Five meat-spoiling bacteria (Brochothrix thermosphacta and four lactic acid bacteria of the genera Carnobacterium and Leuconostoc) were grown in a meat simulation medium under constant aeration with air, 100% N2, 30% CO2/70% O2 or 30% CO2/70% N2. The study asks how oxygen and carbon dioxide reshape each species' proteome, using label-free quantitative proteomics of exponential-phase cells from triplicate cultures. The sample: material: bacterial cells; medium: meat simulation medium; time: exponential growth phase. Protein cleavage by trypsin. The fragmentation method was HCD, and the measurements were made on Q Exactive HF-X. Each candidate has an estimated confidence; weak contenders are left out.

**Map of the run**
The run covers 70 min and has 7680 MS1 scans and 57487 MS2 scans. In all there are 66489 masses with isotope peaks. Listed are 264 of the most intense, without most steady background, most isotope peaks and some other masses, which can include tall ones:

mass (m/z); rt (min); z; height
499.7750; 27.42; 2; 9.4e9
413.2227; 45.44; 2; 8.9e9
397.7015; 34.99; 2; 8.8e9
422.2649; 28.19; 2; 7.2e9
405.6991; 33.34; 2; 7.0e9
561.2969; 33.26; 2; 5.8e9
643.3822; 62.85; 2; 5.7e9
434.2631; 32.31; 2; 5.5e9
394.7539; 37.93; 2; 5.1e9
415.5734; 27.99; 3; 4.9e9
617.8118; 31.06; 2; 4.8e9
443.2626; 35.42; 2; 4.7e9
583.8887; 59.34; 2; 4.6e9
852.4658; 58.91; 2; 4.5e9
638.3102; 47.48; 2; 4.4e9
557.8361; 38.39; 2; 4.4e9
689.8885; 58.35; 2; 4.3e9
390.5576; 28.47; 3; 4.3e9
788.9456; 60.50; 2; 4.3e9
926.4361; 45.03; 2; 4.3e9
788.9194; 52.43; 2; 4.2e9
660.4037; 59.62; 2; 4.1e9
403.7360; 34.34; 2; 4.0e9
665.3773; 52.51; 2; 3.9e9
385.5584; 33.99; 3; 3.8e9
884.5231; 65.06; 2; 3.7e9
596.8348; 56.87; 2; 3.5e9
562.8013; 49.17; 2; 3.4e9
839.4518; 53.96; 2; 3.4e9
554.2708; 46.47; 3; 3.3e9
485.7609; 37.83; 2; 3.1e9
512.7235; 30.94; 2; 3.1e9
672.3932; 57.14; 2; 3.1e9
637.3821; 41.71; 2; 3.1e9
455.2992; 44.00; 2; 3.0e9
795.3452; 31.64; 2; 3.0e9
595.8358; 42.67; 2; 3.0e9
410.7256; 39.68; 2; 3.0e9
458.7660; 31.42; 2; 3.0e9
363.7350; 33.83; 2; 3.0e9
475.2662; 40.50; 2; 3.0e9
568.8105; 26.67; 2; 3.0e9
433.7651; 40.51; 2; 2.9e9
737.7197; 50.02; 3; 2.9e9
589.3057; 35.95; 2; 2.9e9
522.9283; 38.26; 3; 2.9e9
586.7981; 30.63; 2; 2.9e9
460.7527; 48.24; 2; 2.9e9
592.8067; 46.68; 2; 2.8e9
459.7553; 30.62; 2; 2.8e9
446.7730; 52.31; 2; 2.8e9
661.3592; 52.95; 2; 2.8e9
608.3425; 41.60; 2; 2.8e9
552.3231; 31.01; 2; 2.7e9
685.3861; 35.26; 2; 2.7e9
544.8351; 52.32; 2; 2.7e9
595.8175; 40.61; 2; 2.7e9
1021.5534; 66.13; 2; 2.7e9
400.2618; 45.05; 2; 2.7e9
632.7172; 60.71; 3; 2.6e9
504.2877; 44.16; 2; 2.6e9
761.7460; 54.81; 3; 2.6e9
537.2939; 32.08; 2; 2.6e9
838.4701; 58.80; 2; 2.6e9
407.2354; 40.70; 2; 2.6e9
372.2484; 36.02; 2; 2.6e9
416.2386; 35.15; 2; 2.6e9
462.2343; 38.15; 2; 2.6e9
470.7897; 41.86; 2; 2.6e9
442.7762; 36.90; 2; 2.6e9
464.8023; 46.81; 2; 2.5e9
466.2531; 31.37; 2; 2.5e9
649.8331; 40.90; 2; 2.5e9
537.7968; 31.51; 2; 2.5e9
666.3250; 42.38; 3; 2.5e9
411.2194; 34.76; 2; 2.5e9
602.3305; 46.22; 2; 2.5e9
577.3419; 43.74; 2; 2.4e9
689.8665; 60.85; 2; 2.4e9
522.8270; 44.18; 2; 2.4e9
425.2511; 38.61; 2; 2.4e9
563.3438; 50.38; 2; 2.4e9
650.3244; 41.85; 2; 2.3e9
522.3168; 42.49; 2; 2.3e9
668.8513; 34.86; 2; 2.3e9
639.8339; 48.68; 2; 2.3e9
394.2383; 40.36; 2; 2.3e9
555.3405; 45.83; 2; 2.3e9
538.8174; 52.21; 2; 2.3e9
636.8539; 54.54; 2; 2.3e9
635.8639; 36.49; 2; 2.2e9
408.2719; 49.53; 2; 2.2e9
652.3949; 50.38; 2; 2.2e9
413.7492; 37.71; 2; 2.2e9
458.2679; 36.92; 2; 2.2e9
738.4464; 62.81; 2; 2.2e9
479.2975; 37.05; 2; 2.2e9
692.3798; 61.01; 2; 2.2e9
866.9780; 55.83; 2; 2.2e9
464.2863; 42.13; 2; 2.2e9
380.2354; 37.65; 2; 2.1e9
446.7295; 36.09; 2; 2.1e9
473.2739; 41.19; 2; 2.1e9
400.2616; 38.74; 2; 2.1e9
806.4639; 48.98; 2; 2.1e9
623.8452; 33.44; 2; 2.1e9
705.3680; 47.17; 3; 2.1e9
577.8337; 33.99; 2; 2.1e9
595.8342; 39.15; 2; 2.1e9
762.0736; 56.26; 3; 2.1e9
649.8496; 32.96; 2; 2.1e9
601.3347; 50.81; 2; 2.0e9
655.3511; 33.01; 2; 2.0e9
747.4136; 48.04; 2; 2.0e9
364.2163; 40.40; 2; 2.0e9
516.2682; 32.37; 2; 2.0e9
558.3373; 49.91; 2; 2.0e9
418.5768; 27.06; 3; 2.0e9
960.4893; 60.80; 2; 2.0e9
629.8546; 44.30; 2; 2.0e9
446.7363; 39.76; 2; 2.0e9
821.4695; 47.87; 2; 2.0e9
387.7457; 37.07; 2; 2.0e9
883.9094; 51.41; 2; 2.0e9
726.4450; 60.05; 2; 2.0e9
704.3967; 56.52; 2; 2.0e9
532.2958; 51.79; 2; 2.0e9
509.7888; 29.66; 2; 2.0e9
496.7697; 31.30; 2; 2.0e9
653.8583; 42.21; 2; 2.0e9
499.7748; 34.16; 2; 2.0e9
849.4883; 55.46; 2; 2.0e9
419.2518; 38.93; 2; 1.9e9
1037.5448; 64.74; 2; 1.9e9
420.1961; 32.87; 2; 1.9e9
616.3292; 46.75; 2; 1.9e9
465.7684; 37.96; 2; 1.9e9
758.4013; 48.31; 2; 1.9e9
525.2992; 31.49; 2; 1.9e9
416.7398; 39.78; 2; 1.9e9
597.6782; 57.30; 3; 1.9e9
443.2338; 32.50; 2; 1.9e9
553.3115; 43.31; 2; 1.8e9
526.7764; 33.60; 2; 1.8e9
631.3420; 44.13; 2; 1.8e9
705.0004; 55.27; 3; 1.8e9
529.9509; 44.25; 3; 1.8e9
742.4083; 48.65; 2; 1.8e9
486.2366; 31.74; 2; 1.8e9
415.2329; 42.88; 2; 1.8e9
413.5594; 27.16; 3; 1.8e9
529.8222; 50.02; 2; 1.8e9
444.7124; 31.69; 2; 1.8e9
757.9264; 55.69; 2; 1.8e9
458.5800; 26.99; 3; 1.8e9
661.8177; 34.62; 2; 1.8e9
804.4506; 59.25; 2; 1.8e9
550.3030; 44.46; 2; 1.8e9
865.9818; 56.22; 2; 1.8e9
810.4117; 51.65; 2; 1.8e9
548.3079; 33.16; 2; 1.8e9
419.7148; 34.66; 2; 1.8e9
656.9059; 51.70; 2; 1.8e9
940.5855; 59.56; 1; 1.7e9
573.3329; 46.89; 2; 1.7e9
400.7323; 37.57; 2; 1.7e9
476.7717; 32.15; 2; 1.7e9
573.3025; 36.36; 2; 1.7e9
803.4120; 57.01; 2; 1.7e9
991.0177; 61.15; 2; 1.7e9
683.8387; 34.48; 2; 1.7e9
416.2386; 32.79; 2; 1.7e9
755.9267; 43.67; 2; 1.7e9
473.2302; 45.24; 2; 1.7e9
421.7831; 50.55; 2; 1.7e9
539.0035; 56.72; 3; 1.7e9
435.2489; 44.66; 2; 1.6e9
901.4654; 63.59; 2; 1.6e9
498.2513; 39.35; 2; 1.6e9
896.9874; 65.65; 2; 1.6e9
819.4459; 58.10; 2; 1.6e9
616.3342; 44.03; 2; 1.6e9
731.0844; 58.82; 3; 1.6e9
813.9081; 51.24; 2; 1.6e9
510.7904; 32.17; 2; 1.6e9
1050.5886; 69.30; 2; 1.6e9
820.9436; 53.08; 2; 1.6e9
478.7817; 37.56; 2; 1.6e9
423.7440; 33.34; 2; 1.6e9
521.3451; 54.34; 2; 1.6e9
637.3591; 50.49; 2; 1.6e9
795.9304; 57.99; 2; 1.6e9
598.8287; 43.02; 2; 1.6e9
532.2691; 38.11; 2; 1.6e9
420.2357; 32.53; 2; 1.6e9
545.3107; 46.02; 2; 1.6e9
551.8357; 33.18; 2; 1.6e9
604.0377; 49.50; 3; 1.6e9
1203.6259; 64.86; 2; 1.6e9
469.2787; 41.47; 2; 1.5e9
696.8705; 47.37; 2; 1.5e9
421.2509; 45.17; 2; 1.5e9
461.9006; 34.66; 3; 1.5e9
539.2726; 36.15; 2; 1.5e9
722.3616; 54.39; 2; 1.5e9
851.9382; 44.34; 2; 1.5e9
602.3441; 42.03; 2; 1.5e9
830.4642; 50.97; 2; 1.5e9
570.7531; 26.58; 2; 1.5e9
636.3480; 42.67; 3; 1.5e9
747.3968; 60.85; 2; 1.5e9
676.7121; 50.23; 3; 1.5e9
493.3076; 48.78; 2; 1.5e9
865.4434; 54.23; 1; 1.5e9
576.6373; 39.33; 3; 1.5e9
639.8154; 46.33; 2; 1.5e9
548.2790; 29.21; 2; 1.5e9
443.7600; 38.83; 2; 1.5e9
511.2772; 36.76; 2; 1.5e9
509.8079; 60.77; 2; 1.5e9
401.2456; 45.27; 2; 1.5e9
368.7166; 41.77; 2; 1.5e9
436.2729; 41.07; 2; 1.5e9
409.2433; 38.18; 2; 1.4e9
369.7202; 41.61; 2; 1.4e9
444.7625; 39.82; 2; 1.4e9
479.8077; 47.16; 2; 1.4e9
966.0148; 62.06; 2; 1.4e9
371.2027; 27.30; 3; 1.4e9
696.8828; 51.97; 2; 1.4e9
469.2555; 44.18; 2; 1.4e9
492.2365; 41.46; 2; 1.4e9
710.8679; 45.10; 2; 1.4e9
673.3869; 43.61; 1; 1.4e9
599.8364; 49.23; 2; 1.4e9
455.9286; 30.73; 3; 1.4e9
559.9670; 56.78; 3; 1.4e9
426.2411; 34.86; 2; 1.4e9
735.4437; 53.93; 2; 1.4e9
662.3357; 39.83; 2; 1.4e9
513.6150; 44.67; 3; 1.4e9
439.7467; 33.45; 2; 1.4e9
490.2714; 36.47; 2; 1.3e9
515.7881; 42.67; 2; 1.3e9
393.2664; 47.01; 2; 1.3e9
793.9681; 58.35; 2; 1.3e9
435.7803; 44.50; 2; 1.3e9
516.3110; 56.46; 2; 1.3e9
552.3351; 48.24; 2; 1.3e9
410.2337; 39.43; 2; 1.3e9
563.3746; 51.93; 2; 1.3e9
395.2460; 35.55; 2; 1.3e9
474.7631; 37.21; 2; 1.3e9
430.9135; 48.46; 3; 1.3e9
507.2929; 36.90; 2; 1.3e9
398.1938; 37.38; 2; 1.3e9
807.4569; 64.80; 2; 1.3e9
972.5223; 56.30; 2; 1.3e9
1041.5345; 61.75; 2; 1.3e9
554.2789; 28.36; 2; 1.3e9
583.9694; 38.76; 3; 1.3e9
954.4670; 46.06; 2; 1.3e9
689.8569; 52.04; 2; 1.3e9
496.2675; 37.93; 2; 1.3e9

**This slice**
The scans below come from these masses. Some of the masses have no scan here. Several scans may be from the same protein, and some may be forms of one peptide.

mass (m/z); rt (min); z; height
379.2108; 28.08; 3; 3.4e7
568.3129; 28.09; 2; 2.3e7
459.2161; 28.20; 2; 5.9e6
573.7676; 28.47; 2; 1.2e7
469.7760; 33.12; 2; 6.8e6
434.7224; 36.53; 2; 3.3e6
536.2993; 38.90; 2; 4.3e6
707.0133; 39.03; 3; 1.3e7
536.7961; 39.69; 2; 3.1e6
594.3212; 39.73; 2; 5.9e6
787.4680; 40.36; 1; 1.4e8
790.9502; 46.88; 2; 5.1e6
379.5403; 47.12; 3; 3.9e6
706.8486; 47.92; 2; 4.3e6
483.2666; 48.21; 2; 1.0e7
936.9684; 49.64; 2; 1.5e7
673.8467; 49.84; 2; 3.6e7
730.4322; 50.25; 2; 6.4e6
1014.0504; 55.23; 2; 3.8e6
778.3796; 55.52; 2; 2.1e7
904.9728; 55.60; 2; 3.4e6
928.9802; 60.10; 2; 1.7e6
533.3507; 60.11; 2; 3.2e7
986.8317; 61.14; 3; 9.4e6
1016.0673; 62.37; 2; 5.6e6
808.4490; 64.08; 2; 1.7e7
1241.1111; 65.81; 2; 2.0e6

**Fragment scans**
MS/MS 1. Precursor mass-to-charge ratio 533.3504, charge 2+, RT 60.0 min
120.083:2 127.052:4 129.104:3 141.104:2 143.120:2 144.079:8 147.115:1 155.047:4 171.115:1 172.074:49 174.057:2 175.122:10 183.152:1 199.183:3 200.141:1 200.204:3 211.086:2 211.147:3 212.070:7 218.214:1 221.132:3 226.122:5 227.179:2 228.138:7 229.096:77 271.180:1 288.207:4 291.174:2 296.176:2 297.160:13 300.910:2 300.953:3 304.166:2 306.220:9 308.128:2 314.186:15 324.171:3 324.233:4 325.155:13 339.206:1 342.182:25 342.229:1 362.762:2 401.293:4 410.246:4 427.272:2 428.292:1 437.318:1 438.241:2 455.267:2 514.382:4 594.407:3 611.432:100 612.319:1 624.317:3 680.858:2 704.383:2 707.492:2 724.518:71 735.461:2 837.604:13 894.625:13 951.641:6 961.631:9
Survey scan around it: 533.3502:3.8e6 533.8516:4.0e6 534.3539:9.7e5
Putative peptide: NGGILPLILR [99%]
Source protein: Aconitate hydratase (acnA, A0A1D2K4S7)
Fragment ions: 143.120 (internal GI-CO); 144.079 (a2); 155.047 (b2-NH3); 171.115 (internal GI); 172.074 (b2); 175.122 (y1); 183.152 (internal LP-CO); 199.183 (internal IL-CO); 211.086 (b3-H2O); 211.147 (internal LP); 212.070 (b3-NH3); 227.179 (internal IL); 228.138 (internal GGI); 229.096 (b3); 271.180 (y2-NH3); 288.207 (y2); 306.220 (y5²⁺); 314.186 (a4); 324.171 (b4-H2O); 324.233 (internal ILP); 325.155 (b4-NH3); 342.182 (b4); 362.762 (y6²⁺); 401.293 (y3); 427.272 (a5); 437.318 (internal ILPL); 438.241 (b5-NH3); 455.267 (b5); 514.382 (y4); 594.407 (y5-NH3); 611.432 (y5); 707.492 (y6-NH3); 724.518 (y6); 837.604 (y7); 894.625 (y8); 951.641 (y9)

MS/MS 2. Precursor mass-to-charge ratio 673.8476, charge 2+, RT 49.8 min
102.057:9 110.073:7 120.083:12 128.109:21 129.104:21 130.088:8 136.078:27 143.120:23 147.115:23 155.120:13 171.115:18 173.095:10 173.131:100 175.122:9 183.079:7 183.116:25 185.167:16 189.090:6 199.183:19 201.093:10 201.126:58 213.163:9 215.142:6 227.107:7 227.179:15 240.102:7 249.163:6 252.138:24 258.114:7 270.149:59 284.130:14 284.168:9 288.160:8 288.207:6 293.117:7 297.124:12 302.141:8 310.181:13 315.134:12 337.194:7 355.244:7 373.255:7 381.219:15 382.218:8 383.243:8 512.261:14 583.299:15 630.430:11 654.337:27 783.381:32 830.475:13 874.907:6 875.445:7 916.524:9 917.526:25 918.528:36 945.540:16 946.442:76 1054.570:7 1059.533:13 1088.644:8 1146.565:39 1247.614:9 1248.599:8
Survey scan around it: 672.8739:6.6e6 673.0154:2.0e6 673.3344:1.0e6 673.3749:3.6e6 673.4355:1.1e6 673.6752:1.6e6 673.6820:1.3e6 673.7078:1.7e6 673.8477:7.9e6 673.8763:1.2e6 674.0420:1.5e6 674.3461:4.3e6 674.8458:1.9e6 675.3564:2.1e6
Putative peptide: VTSIYEAAMAYK [99%]
Source protein: Aconitate hydratase (acnA, A0A1D2K4S7)
Fragment ions: 102.057 (imm(E)); 129.104 (y1-H2O); 130.088 (y1-NH3); 136.078 (imm(Y)); 147.115 (y1); 173.131 (a2); 183.116 (b2-H2O); 189.090 (internal TS); 201.126 (b2); 270.149 (b3-H2O); 288.160 (b3); 293.117 (internal YE); 310.181 (y2); 381.219 (y3); 512.261 (y4); 583.299 (y5); 654.337 (y6); 783.381 (y7); 946.442 (y8); 1059.533 (y9); 1146.565 (y10); 1247.614 (y11)

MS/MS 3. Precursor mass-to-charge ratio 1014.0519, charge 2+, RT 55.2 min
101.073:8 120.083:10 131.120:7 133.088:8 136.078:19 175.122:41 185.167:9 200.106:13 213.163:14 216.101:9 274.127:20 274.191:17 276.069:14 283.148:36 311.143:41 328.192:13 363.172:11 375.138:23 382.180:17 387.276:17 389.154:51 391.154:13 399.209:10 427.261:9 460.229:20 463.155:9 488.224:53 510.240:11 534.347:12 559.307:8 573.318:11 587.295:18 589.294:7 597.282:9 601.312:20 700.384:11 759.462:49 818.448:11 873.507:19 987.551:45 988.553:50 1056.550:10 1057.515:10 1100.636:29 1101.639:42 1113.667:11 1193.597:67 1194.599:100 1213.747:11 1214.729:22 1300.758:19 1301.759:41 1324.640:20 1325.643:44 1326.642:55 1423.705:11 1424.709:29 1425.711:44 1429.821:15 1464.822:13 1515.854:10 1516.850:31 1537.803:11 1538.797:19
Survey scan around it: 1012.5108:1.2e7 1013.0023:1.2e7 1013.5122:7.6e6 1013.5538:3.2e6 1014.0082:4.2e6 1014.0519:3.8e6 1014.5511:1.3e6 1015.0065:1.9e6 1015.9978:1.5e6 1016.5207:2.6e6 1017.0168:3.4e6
Putative peptide: FYAQSQSLINNPQFLVR via the M+2 peak [95%]; else FYAQSQ[Deamidated]SLINNPQFLVR via the M+1 peak [5%]
Source protein: TetR/AcrR family transcriptional regulator (CNY62_08620, A0A1D2LXV7)
Fragment ions under the best match: 101.073 (imm(Q)); 120.083 (imm(F)); 136.078 (imm(Y)); 175.122 (y1); 274.191 (y2); 283.148 (a2); 311.143 (b2); 363.172 (internal YAQ); 382.180 (b3); 387.276 (y3); 510.240 (b4); 534.347 (y4); 759.462 (y6); 873.507 (y7); 987.551 (y8); 988.553 (y8 13C); 1100.636 (y9); 1101.639 (y9 13C); 1300.758 (y11); 1301.759 (y11 13C); 1515.854 (y13); 1516.850 (y13 13C)

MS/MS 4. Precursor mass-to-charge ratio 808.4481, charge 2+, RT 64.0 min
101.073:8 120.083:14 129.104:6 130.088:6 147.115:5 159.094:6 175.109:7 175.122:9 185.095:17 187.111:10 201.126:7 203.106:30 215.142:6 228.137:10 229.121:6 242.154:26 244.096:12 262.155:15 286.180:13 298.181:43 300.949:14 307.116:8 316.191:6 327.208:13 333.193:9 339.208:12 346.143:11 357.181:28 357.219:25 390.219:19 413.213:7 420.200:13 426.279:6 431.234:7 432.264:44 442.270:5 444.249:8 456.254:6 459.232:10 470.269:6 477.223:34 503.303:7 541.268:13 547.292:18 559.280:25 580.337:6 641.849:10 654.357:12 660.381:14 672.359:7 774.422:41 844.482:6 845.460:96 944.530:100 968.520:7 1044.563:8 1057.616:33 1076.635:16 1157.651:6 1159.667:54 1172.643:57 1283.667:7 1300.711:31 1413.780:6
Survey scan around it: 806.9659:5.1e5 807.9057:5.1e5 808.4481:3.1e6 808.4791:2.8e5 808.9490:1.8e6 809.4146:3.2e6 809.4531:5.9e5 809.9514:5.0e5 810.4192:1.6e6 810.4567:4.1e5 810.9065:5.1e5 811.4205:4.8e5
Putative peptide: TTIQDIVANLDGLSR [99%]
Source protein: TetR/AcrR family transcriptional regulator (CNY62_08620, A0A1D2LXV7)
Fragment ions: 101.073 (imm(Q)); 175.109 (a2); 175.122 (y1); 185.095 (b2-H2O); 201.126 (internal LS); 203.106 (b2); 215.142 (internal TI); 228.137 (internal NL); 229.121 (internal DI); 242.154 (internal IQ); 244.096 (internal QD); 262.155 (y2); 298.181 (b3-H2O); 316.191 (b3); 357.181 (internal IQD); 432.264 (y4); 444.249 (b4); 456.254 (internal QDIV); 470.269 (internal IQDI); 541.268 (b5-H2O); 547.292 (y5); 559.280 (b5); 641.849 (y12-H2O²⁺); 654.357 (b6-H2O); 660.381 (y6); 774.422 (y7); 845.460 (y8); 944.530 (y9); 1057.616 (y10); 1172.643 (y11); 1283.667 (y12-NH3); 1300.711 (y12); 1413.780 (y13)

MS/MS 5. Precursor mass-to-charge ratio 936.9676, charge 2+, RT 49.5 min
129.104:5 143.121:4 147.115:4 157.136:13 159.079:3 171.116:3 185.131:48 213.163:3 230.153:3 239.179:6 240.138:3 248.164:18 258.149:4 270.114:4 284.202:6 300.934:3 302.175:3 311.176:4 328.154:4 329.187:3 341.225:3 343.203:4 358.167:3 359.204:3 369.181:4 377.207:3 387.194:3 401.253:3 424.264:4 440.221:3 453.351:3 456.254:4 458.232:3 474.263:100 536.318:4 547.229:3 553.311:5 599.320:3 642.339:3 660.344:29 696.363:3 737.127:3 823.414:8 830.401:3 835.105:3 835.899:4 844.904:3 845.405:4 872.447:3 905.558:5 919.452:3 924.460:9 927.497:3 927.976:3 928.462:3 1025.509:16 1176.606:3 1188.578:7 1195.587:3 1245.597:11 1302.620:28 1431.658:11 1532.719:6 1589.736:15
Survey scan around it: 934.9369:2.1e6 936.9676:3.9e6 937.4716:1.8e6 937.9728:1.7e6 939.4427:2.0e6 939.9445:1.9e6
Putative peptide: IAVGTEGGYTTYWPETK [99%]
Source protein: Aconitate hydratase (acnA, A0A1D2K4S7)
Fragment ions: 129.104 (y1-H2O); 143.121 (internal AV-CO); 147.115 (y1); 157.136 (a2); 159.079 (internal GT); 171.116 (internal AV); 185.131 (b2); 230.153 (y2-H2O); 240.138 (internal VGT-H2O); 248.164 (y2); 258.149 (internal VGT); 284.202 (b3); 328.154 (internal PET); 329.187 (internal AVGT); 341.225 (b4); 377.207 (y3); 387.194 (internal VGTE); 424.264 (b5-H2O); 456.254 (y4-H2O); 474.263 (y4); 553.311 (b6-H2O); 642.339 (y5-H2O); 660.344 (y5); 823.414 (y6); 835.899 (y15-H2O²⁺); 844.904 (y15²⁺); 845.405 (y15²⁺ 13C); 924.460 (y7); 928.462 (precursor-NH3²⁺); 1025.509 (y8); 1188.578 (y9); 1195.587 (b12-H2O); 1245.597 (y10); 1302.620 (y11); 1431.658 (y12); 1532.719 (y13); 1589.736 (y14)

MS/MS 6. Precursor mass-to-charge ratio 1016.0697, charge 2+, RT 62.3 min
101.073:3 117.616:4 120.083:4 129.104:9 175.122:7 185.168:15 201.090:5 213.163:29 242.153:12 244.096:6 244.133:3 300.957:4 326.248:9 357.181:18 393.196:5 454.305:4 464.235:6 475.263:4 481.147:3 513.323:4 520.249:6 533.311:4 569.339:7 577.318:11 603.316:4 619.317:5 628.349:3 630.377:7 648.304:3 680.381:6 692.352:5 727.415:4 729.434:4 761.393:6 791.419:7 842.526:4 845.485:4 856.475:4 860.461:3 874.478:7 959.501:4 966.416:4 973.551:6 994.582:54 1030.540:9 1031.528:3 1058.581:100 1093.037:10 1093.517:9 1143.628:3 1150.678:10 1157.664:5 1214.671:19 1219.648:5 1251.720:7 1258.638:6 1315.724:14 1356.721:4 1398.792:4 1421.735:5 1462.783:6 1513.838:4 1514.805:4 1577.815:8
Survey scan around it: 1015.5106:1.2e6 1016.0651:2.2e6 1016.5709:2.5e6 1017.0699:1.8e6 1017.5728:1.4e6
Putative peptide: VILQDFTGVPAVVDLAAM[Oxidation]R [99%]
Source protein: Aconitate hydratase (acnA, A0A1D2K4S7)
Fragment ions: 101.073 (imm(Q)); 120.083 (imm(F)); 175.122 (y1); 185.168 (a2); 213.163 (b2); 242.153 (internal LQ); 244.096 (internal QD); 326.248 (b3); 357.181 (internal LQD); 393.196 (y3); 454.305 (b4); 464.235 (y4); 513.323 (y5-CH4SO); 569.339 (b5); 577.318 (y5); 628.349 (y6-CH4SO); 692.352 (y6); 727.415 (y7-CH4SO); 791.419 (y7); 856.475 (b8-H2O); 874.478 (b8); 973.551 (b9); 994.582 (y10-CH4SO); 1058.581 (y10); 1150.678 (y12-CH4SO); 1157.664 (y11); 1214.671 (y12); 1251.720 (y13-CH4SO); 1315.724 (y13); 1398.792 (y14-CH4SO); 1462.783 (y14); 1577.815 (y15)

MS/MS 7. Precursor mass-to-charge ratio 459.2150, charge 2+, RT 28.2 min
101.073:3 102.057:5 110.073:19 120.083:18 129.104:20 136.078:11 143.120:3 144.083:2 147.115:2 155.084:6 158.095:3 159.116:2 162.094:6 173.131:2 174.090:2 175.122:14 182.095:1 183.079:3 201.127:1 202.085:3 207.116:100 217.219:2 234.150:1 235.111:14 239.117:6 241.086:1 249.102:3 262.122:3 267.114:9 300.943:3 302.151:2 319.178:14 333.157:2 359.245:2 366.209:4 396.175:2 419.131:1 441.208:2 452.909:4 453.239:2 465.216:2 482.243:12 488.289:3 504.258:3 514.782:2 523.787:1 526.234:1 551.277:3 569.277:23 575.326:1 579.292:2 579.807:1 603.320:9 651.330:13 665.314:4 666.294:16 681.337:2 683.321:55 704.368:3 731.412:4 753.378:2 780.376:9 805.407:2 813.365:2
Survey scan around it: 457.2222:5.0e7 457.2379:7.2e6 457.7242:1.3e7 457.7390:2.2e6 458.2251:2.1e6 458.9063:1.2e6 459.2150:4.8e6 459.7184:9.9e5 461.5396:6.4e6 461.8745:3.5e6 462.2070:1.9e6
Putative peptide: SFNSYGSR [99%]
Source protein: Aconitate hydratase (acnA, A0A1D2K4S7)
Fragment ions: 120.083 (imm(F)); 136.078 (imm(Y)); 158.095 (y1-NH3); 174.090 (internal NS-CO); 175.122 (y1); 202.085 (internal NS); 207.116 (a2); 235.111 (b2); 262.122 (internal FN); 302.151 (y3-NH3); 319.178 (y3); 333.157 (y6-H2O²⁺); 465.216 (y4-NH3); 482.243 (y4); 569.277 (y5); 665.314 (y6-H2O); 666.294 (y6-NH3); 683.321 (y6); 813.365 (y7-NH3)

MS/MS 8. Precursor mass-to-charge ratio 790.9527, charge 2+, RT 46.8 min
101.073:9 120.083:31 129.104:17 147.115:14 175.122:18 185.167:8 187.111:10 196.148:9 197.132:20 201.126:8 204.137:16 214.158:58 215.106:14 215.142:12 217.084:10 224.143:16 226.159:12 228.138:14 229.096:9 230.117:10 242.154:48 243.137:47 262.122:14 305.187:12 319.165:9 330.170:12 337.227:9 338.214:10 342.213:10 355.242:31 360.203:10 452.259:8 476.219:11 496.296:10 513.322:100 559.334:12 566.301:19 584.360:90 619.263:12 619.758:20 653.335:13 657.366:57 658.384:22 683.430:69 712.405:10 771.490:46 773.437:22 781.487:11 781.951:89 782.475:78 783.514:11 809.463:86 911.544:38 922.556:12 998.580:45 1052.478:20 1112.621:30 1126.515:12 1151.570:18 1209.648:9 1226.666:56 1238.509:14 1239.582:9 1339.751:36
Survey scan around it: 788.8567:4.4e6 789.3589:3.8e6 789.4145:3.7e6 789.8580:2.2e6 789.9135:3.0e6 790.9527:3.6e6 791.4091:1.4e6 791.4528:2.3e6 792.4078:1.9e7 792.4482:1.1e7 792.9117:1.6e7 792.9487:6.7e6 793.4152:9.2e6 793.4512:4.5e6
Putative peptide: QLLNNSEVVAPQIR [99%]
Source protein: TetR/AcrR family transcriptional regulator (CNY62_08620, A0A1D2LXV7)
Fragment ions: 101.073 (a1); 175.122 (y1); 214.158 (a2); 217.084 (internal SE); 224.143 (b2-H2O); 228.138 (internal LN); 229.096 (internal NN); 242.154 (b2); 337.227 (b3-H2O); 338.214 (b3-NH3); 355.242 (b3); 452.259 (b4-NH3); 496.296 (y4-NH3); 513.322 (y4); 566.301 (b5-NH3); 584.360 (y5); 653.335 (b6-NH3); 683.430 (y6); 781.951 (precursor-H2O²⁺); 911.544 (y8); 998.580 (y9); 1112.621 (y10); 1209.648 (y11-NH3); 1226.666 (y11); 1339.751 (y12)
Probable second peptide in the scan: KPFSVVIPPPNVTGK [z=2] - 147.115 (y1); 204.137 (y2); 226.159 (b2); 305.187 (y3); 559.334 (b5); 712.405 (y7); 771.490 (b7); 809.463 (y8)

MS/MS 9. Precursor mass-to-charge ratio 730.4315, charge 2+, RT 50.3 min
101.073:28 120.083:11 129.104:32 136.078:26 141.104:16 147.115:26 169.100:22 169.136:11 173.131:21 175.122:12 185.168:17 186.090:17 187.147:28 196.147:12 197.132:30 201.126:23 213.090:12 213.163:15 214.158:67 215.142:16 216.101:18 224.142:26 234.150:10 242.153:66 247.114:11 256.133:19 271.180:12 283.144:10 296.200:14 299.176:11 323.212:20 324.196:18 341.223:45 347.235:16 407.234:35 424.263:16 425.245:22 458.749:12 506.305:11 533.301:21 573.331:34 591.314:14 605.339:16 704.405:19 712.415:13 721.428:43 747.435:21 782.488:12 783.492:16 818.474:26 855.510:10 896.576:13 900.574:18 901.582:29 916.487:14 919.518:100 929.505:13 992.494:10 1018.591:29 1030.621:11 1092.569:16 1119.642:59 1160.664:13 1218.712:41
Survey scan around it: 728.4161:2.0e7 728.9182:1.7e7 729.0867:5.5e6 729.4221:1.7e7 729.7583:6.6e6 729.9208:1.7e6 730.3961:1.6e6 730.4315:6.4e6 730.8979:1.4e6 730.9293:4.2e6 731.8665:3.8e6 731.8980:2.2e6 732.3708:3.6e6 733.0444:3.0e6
Putative peptide: QLVTVTATLGETVK [99%]
Source protein: Aconitate hydratase (acnA, A0A1D2K4S7)
Fragment ions: 101.073 (a1); 129.104 (y1-H2O); 147.115 (y1); 173.131 (internal VT-CO); 185.168 (internal LV-CO); 187.147 (internal TL-CO); 197.132 (internal TL-H2O); 201.126 (internal VT); 213.163 (internal LV); 214.158 (a2); 215.142 (internal TL); 224.142 (b2-H2O); 242.153 (b2); 323.212 (b3-H2O); 324.196 (b3-NH3); 341.223 (b3); 347.235 (y3); 424.263 (b4-H2O); 425.245 (b4-NH3); 533.301 (y5); 721.428 (precursor-H2O²⁺); 747.435 (y7); 818.474 (y8); 919.518 (y9); 1018.591 (y10); 1119.642 (y11); 1218.712 (y12)

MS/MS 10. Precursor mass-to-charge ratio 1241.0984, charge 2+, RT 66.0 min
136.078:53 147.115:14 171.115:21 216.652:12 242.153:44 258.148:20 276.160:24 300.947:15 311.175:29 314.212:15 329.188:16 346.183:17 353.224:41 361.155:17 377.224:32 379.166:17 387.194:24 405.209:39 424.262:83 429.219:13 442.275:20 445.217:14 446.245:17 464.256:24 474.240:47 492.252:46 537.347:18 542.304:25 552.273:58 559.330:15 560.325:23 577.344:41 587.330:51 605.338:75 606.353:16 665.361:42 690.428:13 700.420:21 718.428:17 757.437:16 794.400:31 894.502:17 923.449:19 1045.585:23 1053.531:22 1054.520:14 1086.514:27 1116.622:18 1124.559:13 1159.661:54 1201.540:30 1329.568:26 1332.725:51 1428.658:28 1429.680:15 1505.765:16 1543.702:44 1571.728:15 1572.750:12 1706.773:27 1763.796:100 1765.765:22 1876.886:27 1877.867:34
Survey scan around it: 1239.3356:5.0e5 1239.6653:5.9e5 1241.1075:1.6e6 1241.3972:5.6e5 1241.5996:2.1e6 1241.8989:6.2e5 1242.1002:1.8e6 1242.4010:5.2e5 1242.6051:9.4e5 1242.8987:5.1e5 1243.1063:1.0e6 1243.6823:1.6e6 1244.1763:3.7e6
Putative peptide: IGAYSLLGYDVQDYEELFEEK [90%]
Source protein: LLM class flavin-dependent oxidoreductase (CNY62_03525, A0A1D2LN80)
Fragment ions: 136.078 (imm(Y)); 147.115 (y1); 171.115 (b2); 242.153 (b3); 258.148 (y2-H2O); 276.160 (y2); 314.212 (internal SLL); 379.166 (internal GAYS); 387.194 (y3-H2O); 405.209 (y3); 464.256 (a5); 474.240 (b5-H2O); 492.252 (b5); 552.273 (y4); 577.344 (a6); 587.330 (b6-H2O); 605.338 (b6); 665.361 (y5); 690.428 (a7); 700.420 (b7-H2O); 718.428 (b7); 757.437 (b8-H2O); 794.400 (y6); 923.449 (y7); 1053.531 (b10); 1086.514 (y8); 1201.540 (y9); 1428.658 (y11); 1543.702 (y12); 1706.773 (y13); 1763.796 (y14); 1876.886 (y15)

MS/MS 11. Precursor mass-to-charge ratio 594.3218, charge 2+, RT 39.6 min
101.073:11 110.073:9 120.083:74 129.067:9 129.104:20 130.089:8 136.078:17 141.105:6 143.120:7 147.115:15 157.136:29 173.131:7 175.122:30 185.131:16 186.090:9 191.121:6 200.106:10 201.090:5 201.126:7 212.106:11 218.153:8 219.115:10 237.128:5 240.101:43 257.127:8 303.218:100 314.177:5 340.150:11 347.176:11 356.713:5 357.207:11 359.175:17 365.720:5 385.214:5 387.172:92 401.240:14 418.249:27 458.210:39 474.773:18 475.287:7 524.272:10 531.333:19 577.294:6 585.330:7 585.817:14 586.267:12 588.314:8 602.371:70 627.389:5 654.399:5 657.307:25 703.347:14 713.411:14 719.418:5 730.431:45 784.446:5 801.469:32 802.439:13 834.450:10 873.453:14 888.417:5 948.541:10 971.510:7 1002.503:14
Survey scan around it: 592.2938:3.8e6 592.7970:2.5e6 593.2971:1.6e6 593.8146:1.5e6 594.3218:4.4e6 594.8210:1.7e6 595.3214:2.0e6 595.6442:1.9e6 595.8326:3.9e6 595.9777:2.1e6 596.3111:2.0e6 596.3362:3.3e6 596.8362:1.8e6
Putative peptide: [Gln->pyro-Glu]-QQFAQAIDKR [99%]
Source protein: LLM class flavin-dependent oxidoreductase (CNY62_03525, A0A1D2LN80)
Fragment ions: 101.073 (imm(Q)); 120.083 (imm(F)); 157.136 (internal AI-CO); 175.122 (y1); 185.131 (internal AI); 191.121 (internal FA-CO); 200.106 (internal AQ); 212.106 (a2); 219.115 (internal FA); 240.101 (b2); 303.218 (y2); 347.176 (internal QFA); 356.713 (y6-H2O²⁺); 357.207 (y6-NH3²⁺); 359.175 (a3); 365.720 (y6²⁺); 387.172 (b3); 401.240 (y7²⁺); 418.249 (y3); 458.210 (b4); 474.773 (y8²⁺); 531.333 (y4); 586.267 (b5); 602.371 (y5); 657.307 (b6); 713.411 (y6-NH3); 730.431 (y6); 784.446 (y7-NH3); 801.469 (y7); 948.541 (y8)

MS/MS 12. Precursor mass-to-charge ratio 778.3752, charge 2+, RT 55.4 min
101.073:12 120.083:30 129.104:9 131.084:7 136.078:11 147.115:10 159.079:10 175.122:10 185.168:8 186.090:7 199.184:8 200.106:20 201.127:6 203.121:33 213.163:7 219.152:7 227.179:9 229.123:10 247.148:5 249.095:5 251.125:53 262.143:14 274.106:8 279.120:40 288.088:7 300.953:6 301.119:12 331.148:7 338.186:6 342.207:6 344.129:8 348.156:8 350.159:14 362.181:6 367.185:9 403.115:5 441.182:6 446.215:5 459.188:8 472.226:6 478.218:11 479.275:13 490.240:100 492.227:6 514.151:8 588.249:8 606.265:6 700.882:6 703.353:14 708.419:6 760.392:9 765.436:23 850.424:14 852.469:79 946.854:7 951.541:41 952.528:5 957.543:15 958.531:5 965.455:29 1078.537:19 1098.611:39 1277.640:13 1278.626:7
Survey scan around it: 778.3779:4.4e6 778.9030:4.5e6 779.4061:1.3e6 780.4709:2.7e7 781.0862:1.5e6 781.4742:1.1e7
Putative peptide: FMAQIDFGGVPMDK [90%]
Source protein: LLM class flavin-dependent oxidoreductase (CNY62_03525, A0A1D2LN80)
Fragment ions: 101.073 (imm(Q)); 120.083 (imm(F)); 129.104 (y1-H2O); 147.115 (y1); 251.125 (a2); 262.143 (y2); 279.120 (b2); 331.148 (internal MAQ); 350.159 (b3); 472.226 (y4-H2O); 478.218 (b4); 490.240 (y4); 703.353 (y7); 850.424 (y8); 965.455 (y9); 1078.537 (y10); 1277.640 (y12)
Probable second peptide in the scan: SADGQFVSGGSILYR [z=2] - 159.079 (b2); 175.122 (y1); 274.106 (b3); 338.186 (y2); 459.188 (b5); 708.419 (y6); 765.436 (y7); 852.469 (y8); 951.541 (y9); 1098.611 (y10)

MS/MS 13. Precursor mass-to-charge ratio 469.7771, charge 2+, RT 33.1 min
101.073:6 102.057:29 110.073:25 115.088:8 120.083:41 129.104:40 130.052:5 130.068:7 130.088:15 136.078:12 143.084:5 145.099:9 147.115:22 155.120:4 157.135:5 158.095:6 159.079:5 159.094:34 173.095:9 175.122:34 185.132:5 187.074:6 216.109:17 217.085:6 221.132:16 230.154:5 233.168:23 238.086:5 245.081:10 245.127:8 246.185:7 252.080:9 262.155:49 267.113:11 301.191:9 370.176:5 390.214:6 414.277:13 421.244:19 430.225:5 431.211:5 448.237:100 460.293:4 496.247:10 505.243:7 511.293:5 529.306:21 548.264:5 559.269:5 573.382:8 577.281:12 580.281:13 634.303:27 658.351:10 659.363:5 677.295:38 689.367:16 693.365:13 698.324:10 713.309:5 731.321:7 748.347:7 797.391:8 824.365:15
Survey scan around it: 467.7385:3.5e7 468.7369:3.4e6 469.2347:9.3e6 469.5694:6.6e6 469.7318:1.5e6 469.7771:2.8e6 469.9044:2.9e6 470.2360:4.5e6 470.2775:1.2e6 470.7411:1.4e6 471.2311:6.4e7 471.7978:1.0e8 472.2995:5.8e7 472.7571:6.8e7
Putative peptide: HEIEALVK [90%]
Source protein: Aconitate hydratase (acnA, A0A1D2K4S7)
Fragment ions: 102.057 (imm(E)); 110.073 (imm(H)); 129.104 (y1-H2O); 130.088 (y1-NH3); 147.115 (y1); 246.185 (y2); 267.113 (b2); 580.281 (b5); 693.365 (b6)
Probable second peptide in the scan: KTALDENGEWSR [z=3] - 175.122 (y1); 230.154 (b2); 262.155 (y2); 301.191 (b3); 414.277 (b4); 448.237 (y3); 529.306 (b5); 577.281 (y4); 634.303 (y5); 658.351 (b6); 748.347 (y6)

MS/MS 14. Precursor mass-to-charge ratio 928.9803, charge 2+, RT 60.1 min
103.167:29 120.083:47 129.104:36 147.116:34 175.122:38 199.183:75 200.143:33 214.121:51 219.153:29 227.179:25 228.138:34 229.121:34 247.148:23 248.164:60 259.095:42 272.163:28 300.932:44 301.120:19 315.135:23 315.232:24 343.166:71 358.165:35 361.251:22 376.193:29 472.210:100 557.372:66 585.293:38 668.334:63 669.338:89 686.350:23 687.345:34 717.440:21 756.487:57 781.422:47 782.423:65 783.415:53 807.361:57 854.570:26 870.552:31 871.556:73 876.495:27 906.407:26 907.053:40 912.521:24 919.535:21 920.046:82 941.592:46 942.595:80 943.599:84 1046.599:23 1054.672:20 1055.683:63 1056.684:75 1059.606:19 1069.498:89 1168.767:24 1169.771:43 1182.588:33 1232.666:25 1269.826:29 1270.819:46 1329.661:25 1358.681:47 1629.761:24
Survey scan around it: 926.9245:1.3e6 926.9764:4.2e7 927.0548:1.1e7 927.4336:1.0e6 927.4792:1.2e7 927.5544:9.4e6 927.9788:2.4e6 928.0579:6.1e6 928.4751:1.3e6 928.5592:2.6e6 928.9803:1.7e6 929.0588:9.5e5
Putative peptide: FVEFTGEGLATLTLSDR via the M+1 peak [70%]
Source protein: Aconitate hydratase (acnA, A0A1D2K4S7), if the peptide is right
Fragment ions: 120.083 (imm(F)); 175.122 (y1); 219.153 (a2); 247.148 (b2); 376.193 (b3); 876.495 (y8); 1046.599 (y10); 1232.666 (y12)

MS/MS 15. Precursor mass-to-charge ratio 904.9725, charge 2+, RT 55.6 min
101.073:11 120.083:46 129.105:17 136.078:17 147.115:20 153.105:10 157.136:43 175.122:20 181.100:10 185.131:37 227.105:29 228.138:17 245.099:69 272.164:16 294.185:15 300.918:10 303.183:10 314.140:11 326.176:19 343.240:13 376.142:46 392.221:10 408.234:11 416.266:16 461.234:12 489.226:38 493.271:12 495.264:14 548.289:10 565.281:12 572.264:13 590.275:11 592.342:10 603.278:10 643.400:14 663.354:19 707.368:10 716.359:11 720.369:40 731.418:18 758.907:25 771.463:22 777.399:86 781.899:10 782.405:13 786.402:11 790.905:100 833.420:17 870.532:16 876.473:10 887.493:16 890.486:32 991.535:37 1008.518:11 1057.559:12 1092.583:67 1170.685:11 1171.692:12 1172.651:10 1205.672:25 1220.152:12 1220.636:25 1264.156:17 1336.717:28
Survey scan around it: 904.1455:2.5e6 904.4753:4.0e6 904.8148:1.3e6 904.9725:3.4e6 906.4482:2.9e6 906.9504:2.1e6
Putative peptide: AGVPM[Oxidation]MLTTLGGPASNFK via the M+1 peak [95%]
Source protein: LLM class flavin-dependent oxidoreductase (CNY62_03525, A0A1D2LN80)
Fragment ions: 101.073 (a2); 120.083 (imm(F)); 129.105 (y1-H2O); 147.115 (y1); 228.138 (b3); 245.099 (internal PM[Oxidation]); 272.164 (internal TLG); 294.185 (y2); 376.142 (internal PM[Oxidation]M); 408.234 (y3); 489.226 (internal PM[Oxidation]ML); 495.264 (y4); 548.289 (y5-H2O); 590.275 (internal PM[Oxidation]MLT); 603.278 (b6); 663.354 (y6); 716.359 (b7); 758.907 (y15-CH4SO²⁺); 777.399 (y8); 781.899 (y15-H2O²⁺); 782.405 (y15-H2O²⁺ 13C); 790.905 (y15²⁺); 890.486 (y9); 991.535 (y10); 1092.583 (y11); 1205.672 (y12); 1336.717 (y13)

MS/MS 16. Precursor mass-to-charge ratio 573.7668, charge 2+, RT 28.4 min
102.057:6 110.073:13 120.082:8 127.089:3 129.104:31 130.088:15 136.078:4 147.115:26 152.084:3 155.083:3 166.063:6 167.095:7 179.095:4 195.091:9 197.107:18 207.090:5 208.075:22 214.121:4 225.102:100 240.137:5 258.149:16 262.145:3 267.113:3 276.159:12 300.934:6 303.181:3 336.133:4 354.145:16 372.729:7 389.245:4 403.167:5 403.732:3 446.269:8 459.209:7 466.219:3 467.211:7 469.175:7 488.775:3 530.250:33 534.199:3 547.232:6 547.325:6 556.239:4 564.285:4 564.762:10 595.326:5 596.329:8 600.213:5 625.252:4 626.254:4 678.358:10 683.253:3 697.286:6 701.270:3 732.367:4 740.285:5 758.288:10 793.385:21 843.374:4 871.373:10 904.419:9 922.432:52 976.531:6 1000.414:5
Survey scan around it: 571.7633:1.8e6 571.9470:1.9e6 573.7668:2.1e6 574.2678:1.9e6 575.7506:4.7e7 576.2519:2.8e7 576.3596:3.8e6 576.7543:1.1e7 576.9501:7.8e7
Putative peptide: SHEDMTGLEK [99%]
Source protein: TetR/AcrR family transcriptional regulator (CNY62_08620, A0A1D2LXV7)
Fragment ions: 102.057 (imm(E)); 110.073 (imm(H)); 129.104 (y1-H2O); 130.088 (y1-NH3); 147.115 (y1); 197.107 (a2); 207.090 (b2-H2O); 225.102 (b2); 258.149 (y2-H2O); 267.113 (internal HE); 276.159 (y2); 336.133 (b3-H2O); 354.145 (b3); 389.245 (y3); 446.269 (y4); 469.175 (b4); 530.250 (y9²⁺); 564.762 (precursor-H2O²⁺); 600.213 (b5); 678.358 (y6); 683.253 (b6-H2O); 701.270 (b6); 758.288 (b7); 793.385 (y7); 843.374 (a8); 871.373 (b8); 904.419 (y8-H2O); 922.432 (y8); 1000.414 (b9)

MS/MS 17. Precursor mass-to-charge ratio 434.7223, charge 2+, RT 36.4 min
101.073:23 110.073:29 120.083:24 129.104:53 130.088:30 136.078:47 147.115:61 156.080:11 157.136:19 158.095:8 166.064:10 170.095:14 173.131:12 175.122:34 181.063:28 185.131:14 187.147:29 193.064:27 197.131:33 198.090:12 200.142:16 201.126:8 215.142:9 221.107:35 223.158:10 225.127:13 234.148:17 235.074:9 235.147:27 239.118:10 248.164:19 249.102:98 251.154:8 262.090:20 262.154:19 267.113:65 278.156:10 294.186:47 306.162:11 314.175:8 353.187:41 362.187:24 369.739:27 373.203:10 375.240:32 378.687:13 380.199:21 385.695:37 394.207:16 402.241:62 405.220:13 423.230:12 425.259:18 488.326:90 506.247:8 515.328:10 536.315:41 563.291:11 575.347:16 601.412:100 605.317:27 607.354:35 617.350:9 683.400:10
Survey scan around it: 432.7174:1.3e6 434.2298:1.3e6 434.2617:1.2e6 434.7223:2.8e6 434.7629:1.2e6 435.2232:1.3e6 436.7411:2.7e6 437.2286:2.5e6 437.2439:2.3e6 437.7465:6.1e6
Putative peptide: NM[Oxidation]ALEFK [99%]
Source protein: Aconitate hydratase (acnA, A0A1D2K4S7)
Fragment ions: 120.083 (imm(F)); 129.104 (y1-H2O); 130.088 (y1-NH3); 147.115 (y1); 198.090 (b2-CH4SO); 262.090 (b2); 294.186 (y2); 405.220 (y3-H2O); 423.230 (y3); 536.315 (y4); 607.354 (y5)

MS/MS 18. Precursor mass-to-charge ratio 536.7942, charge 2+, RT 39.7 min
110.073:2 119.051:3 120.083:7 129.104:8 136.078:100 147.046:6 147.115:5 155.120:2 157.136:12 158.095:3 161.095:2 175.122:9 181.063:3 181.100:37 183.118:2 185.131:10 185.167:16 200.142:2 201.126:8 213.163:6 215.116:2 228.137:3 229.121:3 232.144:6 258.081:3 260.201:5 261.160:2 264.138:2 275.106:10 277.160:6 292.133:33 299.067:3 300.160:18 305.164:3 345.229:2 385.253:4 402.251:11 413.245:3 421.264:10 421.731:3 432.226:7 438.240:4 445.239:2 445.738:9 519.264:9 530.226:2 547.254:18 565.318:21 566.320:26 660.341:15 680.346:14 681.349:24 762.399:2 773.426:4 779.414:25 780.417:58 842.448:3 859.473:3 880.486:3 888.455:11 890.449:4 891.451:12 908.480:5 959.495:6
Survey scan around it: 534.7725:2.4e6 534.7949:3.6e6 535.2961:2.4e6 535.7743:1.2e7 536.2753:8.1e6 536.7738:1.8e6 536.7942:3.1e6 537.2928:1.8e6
Putative peptide: IADILN[Deamidated]GNNK [98%]
Source protein: TetR/AcrR family transcriptional regulator (CNY62_08620, A0A1D2LXV7)
Fragment ions: 129.104 (y1-H2O); 147.115 (y1); 157.136 (a2); 185.131 (b2); 261.160 (y2); 300.160 (b3); 385.253 (a4); 413.245 (b4); 432.226 (y4); 530.226 (y5-NH3); 547.254 (y5); 660.341 (y6); 681.349 (b7-NH3); 773.426 (y7); 888.455 (y8); 959.495 (y9)

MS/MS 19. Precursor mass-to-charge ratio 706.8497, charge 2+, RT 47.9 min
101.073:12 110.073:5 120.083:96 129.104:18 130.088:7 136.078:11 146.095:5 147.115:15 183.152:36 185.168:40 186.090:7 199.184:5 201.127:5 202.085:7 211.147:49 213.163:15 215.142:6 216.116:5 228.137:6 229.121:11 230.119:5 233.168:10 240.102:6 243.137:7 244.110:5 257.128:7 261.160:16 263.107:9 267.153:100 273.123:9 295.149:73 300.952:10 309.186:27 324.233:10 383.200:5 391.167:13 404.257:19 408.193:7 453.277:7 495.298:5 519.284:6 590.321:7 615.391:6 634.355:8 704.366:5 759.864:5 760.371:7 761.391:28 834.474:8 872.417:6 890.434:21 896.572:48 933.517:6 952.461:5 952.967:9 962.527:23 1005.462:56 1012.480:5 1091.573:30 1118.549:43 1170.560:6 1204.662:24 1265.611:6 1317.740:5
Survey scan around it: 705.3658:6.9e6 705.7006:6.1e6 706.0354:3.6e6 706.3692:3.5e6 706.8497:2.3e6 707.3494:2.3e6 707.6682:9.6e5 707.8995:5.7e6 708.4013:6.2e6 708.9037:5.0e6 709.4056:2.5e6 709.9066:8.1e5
Putative peptide: FFIDEGNADGSLK [99%]
Source protein: TetR/AcrR family transcriptional regulator (CNY62_08620, A0A1D2LXV7)
Fragment ions: 120.083 (imm(F)); 129.104 (y1-H2O); 130.088 (y1-NH3); 147.115 (y1); 186.090 (internal NA); 201.127 (internal SL); 229.121 (internal ID); 267.153 (a2); 295.149 (b2); 404.257 (y4); 519.284 (y5); 590.321 (y6); 704.366 (y7); 761.391 (y8); 872.417 (y9-H2O); 890.434 (y9); 1005.462 (y10); 1118.549 (y11); 1265.611 (y12)

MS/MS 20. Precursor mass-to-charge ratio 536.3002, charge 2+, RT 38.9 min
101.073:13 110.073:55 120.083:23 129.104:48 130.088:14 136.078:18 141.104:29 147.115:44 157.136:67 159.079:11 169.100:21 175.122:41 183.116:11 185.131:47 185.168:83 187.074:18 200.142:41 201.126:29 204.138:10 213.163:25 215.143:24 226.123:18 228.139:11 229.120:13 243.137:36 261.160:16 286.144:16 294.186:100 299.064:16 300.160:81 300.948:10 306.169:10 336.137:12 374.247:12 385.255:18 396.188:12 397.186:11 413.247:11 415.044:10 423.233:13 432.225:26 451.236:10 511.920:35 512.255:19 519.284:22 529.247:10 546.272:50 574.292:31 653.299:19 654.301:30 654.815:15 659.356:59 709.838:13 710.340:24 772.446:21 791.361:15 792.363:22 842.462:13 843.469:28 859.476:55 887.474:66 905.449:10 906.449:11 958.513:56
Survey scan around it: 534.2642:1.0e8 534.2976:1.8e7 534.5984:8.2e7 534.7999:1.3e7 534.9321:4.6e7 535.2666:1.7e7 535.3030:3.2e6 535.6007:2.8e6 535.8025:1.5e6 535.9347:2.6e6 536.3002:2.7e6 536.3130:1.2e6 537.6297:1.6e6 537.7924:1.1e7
Compared with scan 18, this peptide measures about 0.99 Da lighter. Shared peaks include scan 18's b2, b3, b4, y1, y2 and y4. Moved by the same mass: scan 18's y5 to 546.272, y6 to 659.356, y7 to 772.446, y8 to 887.474, y9 to 958.513.
Putative peptide: IADILNGNNK [99%]
Source protein: TetR/AcrR family transcriptional regulator (CNY62_08620, A0A1D2LXV7)
Fragment ions: 129.104 (y1-H2O); 130.088 (y1-NH3); 147.115 (y1); 157.136 (a2); 185.131 (b2); 261.160 (y2); 300.160 (b3); 413.247 (b4); 432.225 (y4); 529.247 (y5-NH3); 546.272 (y5); 659.356 (y6); 772.446 (y7); 887.474 (y8); 958.513 (y9)

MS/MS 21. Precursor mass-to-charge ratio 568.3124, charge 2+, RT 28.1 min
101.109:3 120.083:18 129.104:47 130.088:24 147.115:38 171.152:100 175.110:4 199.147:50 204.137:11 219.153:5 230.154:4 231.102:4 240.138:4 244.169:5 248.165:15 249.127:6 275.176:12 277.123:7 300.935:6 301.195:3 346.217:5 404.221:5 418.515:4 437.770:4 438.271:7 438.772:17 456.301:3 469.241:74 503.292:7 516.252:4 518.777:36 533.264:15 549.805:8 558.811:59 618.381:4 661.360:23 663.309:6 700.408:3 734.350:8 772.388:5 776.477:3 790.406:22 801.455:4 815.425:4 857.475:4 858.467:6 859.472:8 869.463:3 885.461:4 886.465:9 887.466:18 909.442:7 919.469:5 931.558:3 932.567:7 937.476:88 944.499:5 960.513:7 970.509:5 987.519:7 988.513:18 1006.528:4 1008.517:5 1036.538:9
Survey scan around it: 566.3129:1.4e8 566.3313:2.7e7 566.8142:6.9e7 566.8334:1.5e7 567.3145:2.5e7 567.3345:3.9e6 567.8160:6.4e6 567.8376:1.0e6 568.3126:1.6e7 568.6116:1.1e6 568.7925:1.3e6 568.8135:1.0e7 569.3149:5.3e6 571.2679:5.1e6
Putative peptide: VVFEKEEAGK [99%]
Source protein: Aconitate hydratase (acnA, A0A1D2K4S7)
Fragment ions: 101.109 (imm(K)); 120.083 (imm(F)); 129.104 (y1-H2O); 130.088 (y1-NH3); 147.115 (y1); 171.152 (a2); 199.147 (b2); 204.137 (y2); 249.127 (internal FE-CO); 275.176 (y3); 277.123 (internal FE); 346.217 (b3); 404.221 (y4); 469.241 (y8²⁺); 518.777 (y9²⁺); 533.264 (y5); 661.360 (y6); 772.388 (y7-H2O); 790.406 (y7); 919.469 (y8-H2O); 937.476 (y8); 1036.538 (y9)

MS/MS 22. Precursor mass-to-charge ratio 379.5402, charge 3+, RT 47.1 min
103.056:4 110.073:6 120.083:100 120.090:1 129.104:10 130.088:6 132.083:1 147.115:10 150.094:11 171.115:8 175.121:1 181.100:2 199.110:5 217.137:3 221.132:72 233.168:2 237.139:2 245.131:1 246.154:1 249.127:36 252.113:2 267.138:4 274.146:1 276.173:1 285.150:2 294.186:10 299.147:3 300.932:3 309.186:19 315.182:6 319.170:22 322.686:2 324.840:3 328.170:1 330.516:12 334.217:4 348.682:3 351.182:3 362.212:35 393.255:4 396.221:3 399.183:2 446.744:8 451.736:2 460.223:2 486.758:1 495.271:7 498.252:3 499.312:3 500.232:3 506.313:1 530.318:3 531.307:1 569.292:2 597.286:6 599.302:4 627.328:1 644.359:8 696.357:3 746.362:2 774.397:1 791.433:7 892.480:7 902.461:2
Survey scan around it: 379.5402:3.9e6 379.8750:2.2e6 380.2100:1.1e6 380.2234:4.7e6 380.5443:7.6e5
Putative peptide: FPTFNHVFK [99%]
Source protein: DUF669 domain-containing protein (CNY62_02560, A0A291C159)
Fragment ions: 110.073 (imm(H)); 120.083 (imm(F)); 129.104 (y1-H2O); 130.088 (y1-NH3); 147.115 (y1); 217.137 (a2); 245.131 (b2); 276.173 (y2-H2O); 294.186 (y2); 322.686 (y5²⁺); 328.170 (b3-H2O); 330.516 (y8³⁺); 351.182 (internal NHV); 393.255 (y3); 396.221 (y6²⁺); 399.183 (internal FNH); 446.744 (y7²⁺); 460.223 (internal PTFN); 486.758 (y8-NH3²⁺); 495.271 (y8²⁺); 498.252 (internal FNHV); 500.232 (internal TFNH); 530.318 (y4); 597.286 (internal PTFNH); 627.328 (y5-NH3); 644.359 (y5); 696.357 (internal PTFNHV); 774.397 (y6-NH3); 791.433 (y6); 892.480 (y7)

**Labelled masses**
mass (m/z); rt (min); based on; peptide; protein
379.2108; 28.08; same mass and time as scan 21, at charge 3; VVFEKEEAGK; acnA
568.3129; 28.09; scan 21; VVFEKEEAGK; acnA
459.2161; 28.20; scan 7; SFNSYGSR; acnA
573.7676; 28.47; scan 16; SHEDMTGLEK; TetR/AcrR family transcriptional regulator (A0A1D2LXV7)
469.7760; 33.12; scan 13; HEIEALVK; acnA
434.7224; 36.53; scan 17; NM[Oxidation]ALEFK; acnA
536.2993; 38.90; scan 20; IADILNGNNK; TetR/AcrR family transcriptional regulator (A0A1D2LXV7)
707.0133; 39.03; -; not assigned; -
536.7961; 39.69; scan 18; IADILN[Deamidated]GNNK; TetR/AcrR family transcriptional regulator (A0A1D2LXV7)
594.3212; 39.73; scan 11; [Gln->pyro-Glu]-QQFAQAIDKR; LLM class flavin-dependent oxidoreductase (A0A1D2LN80)
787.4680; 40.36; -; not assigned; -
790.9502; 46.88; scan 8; QLLNNSEVVAPQIR; TetR/AcrR family transcriptional regulator (A0A1D2LXV7)
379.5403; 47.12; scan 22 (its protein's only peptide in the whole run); FPTFNHVFK; DUF669 domain-containing protein (A0A291C159) (rests on one peptide)
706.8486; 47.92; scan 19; FFIDEGNADGSLK; TetR/AcrR family transcriptional regulator (A0A1D2LXV7)
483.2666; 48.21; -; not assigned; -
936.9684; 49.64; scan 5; IAVGTEGGYTTYWPETK; acnA
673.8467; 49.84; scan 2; VTSIYEAAMAYK; acnA
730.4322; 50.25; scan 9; QLVTVTATLGETVK; acnA
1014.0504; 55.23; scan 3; FYAQSQSLINNPQFLVR via the M+2 peak; TetR/AcrR family transcriptional regulator (A0A1D2LXV7)
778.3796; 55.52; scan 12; FMAQIDFGGVPMDK; LLM class flavin-dependent oxidoreductase (A0A1D2LN80)
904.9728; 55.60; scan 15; AGVPM[Oxidation]MLTTLGGPASNFK via the M+1 peak; LLM class flavin-dependent oxidoreductase (A0A1D2LN80)
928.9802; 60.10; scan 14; FVEFTGEGLATLTLSDR via the M+1 peak (uncertain); acnA, if the peptide is right
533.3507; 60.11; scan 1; NGGILPLILR; acnA
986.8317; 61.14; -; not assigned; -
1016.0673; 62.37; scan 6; VILQDFTGVPAVVDLAAM[Oxidation]R; acnA
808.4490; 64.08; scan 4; TTIQDIVANLDGLSR; TetR/AcrR family transcriptional regulator (A0A1D2LXV7)
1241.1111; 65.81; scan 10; IGAYSLLGYDVQDYEELFEEK; LLM class flavin-dependent oxidoreductase (A0A1D2LN80)

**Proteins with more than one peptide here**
- Scans 1, 2, 5, 6, 7, 9, 13, 17 and 21: 9 peptides of Aconitate hydratase (acnA, A0A1D2K4S7). These scans cover residues 84-102, 143-149, 189-198, 597-604, 708-715, 736-764, 851-864 and 883-892 of its 899 residues. Scan 14 may belong here too.
- Scans 3, 4, 8, 16, 18, 19 and 20: 6 peptides of TetR/AcrR family transcriptional regulator (CNY62_08620, A0A1D2LXV7). These scans cover residues 30-44, 77-86, 103-146 and 204-213 of its 213 residues.
- Scans 10, 11, 12 and 15: 4 peptides of LLM class flavin-dependent oxidoreductase (CNY62_03525, A0A1D2LN80). These scans cover residues 127-147, 203-220, 280-289 and 316-329 of its 351 residues.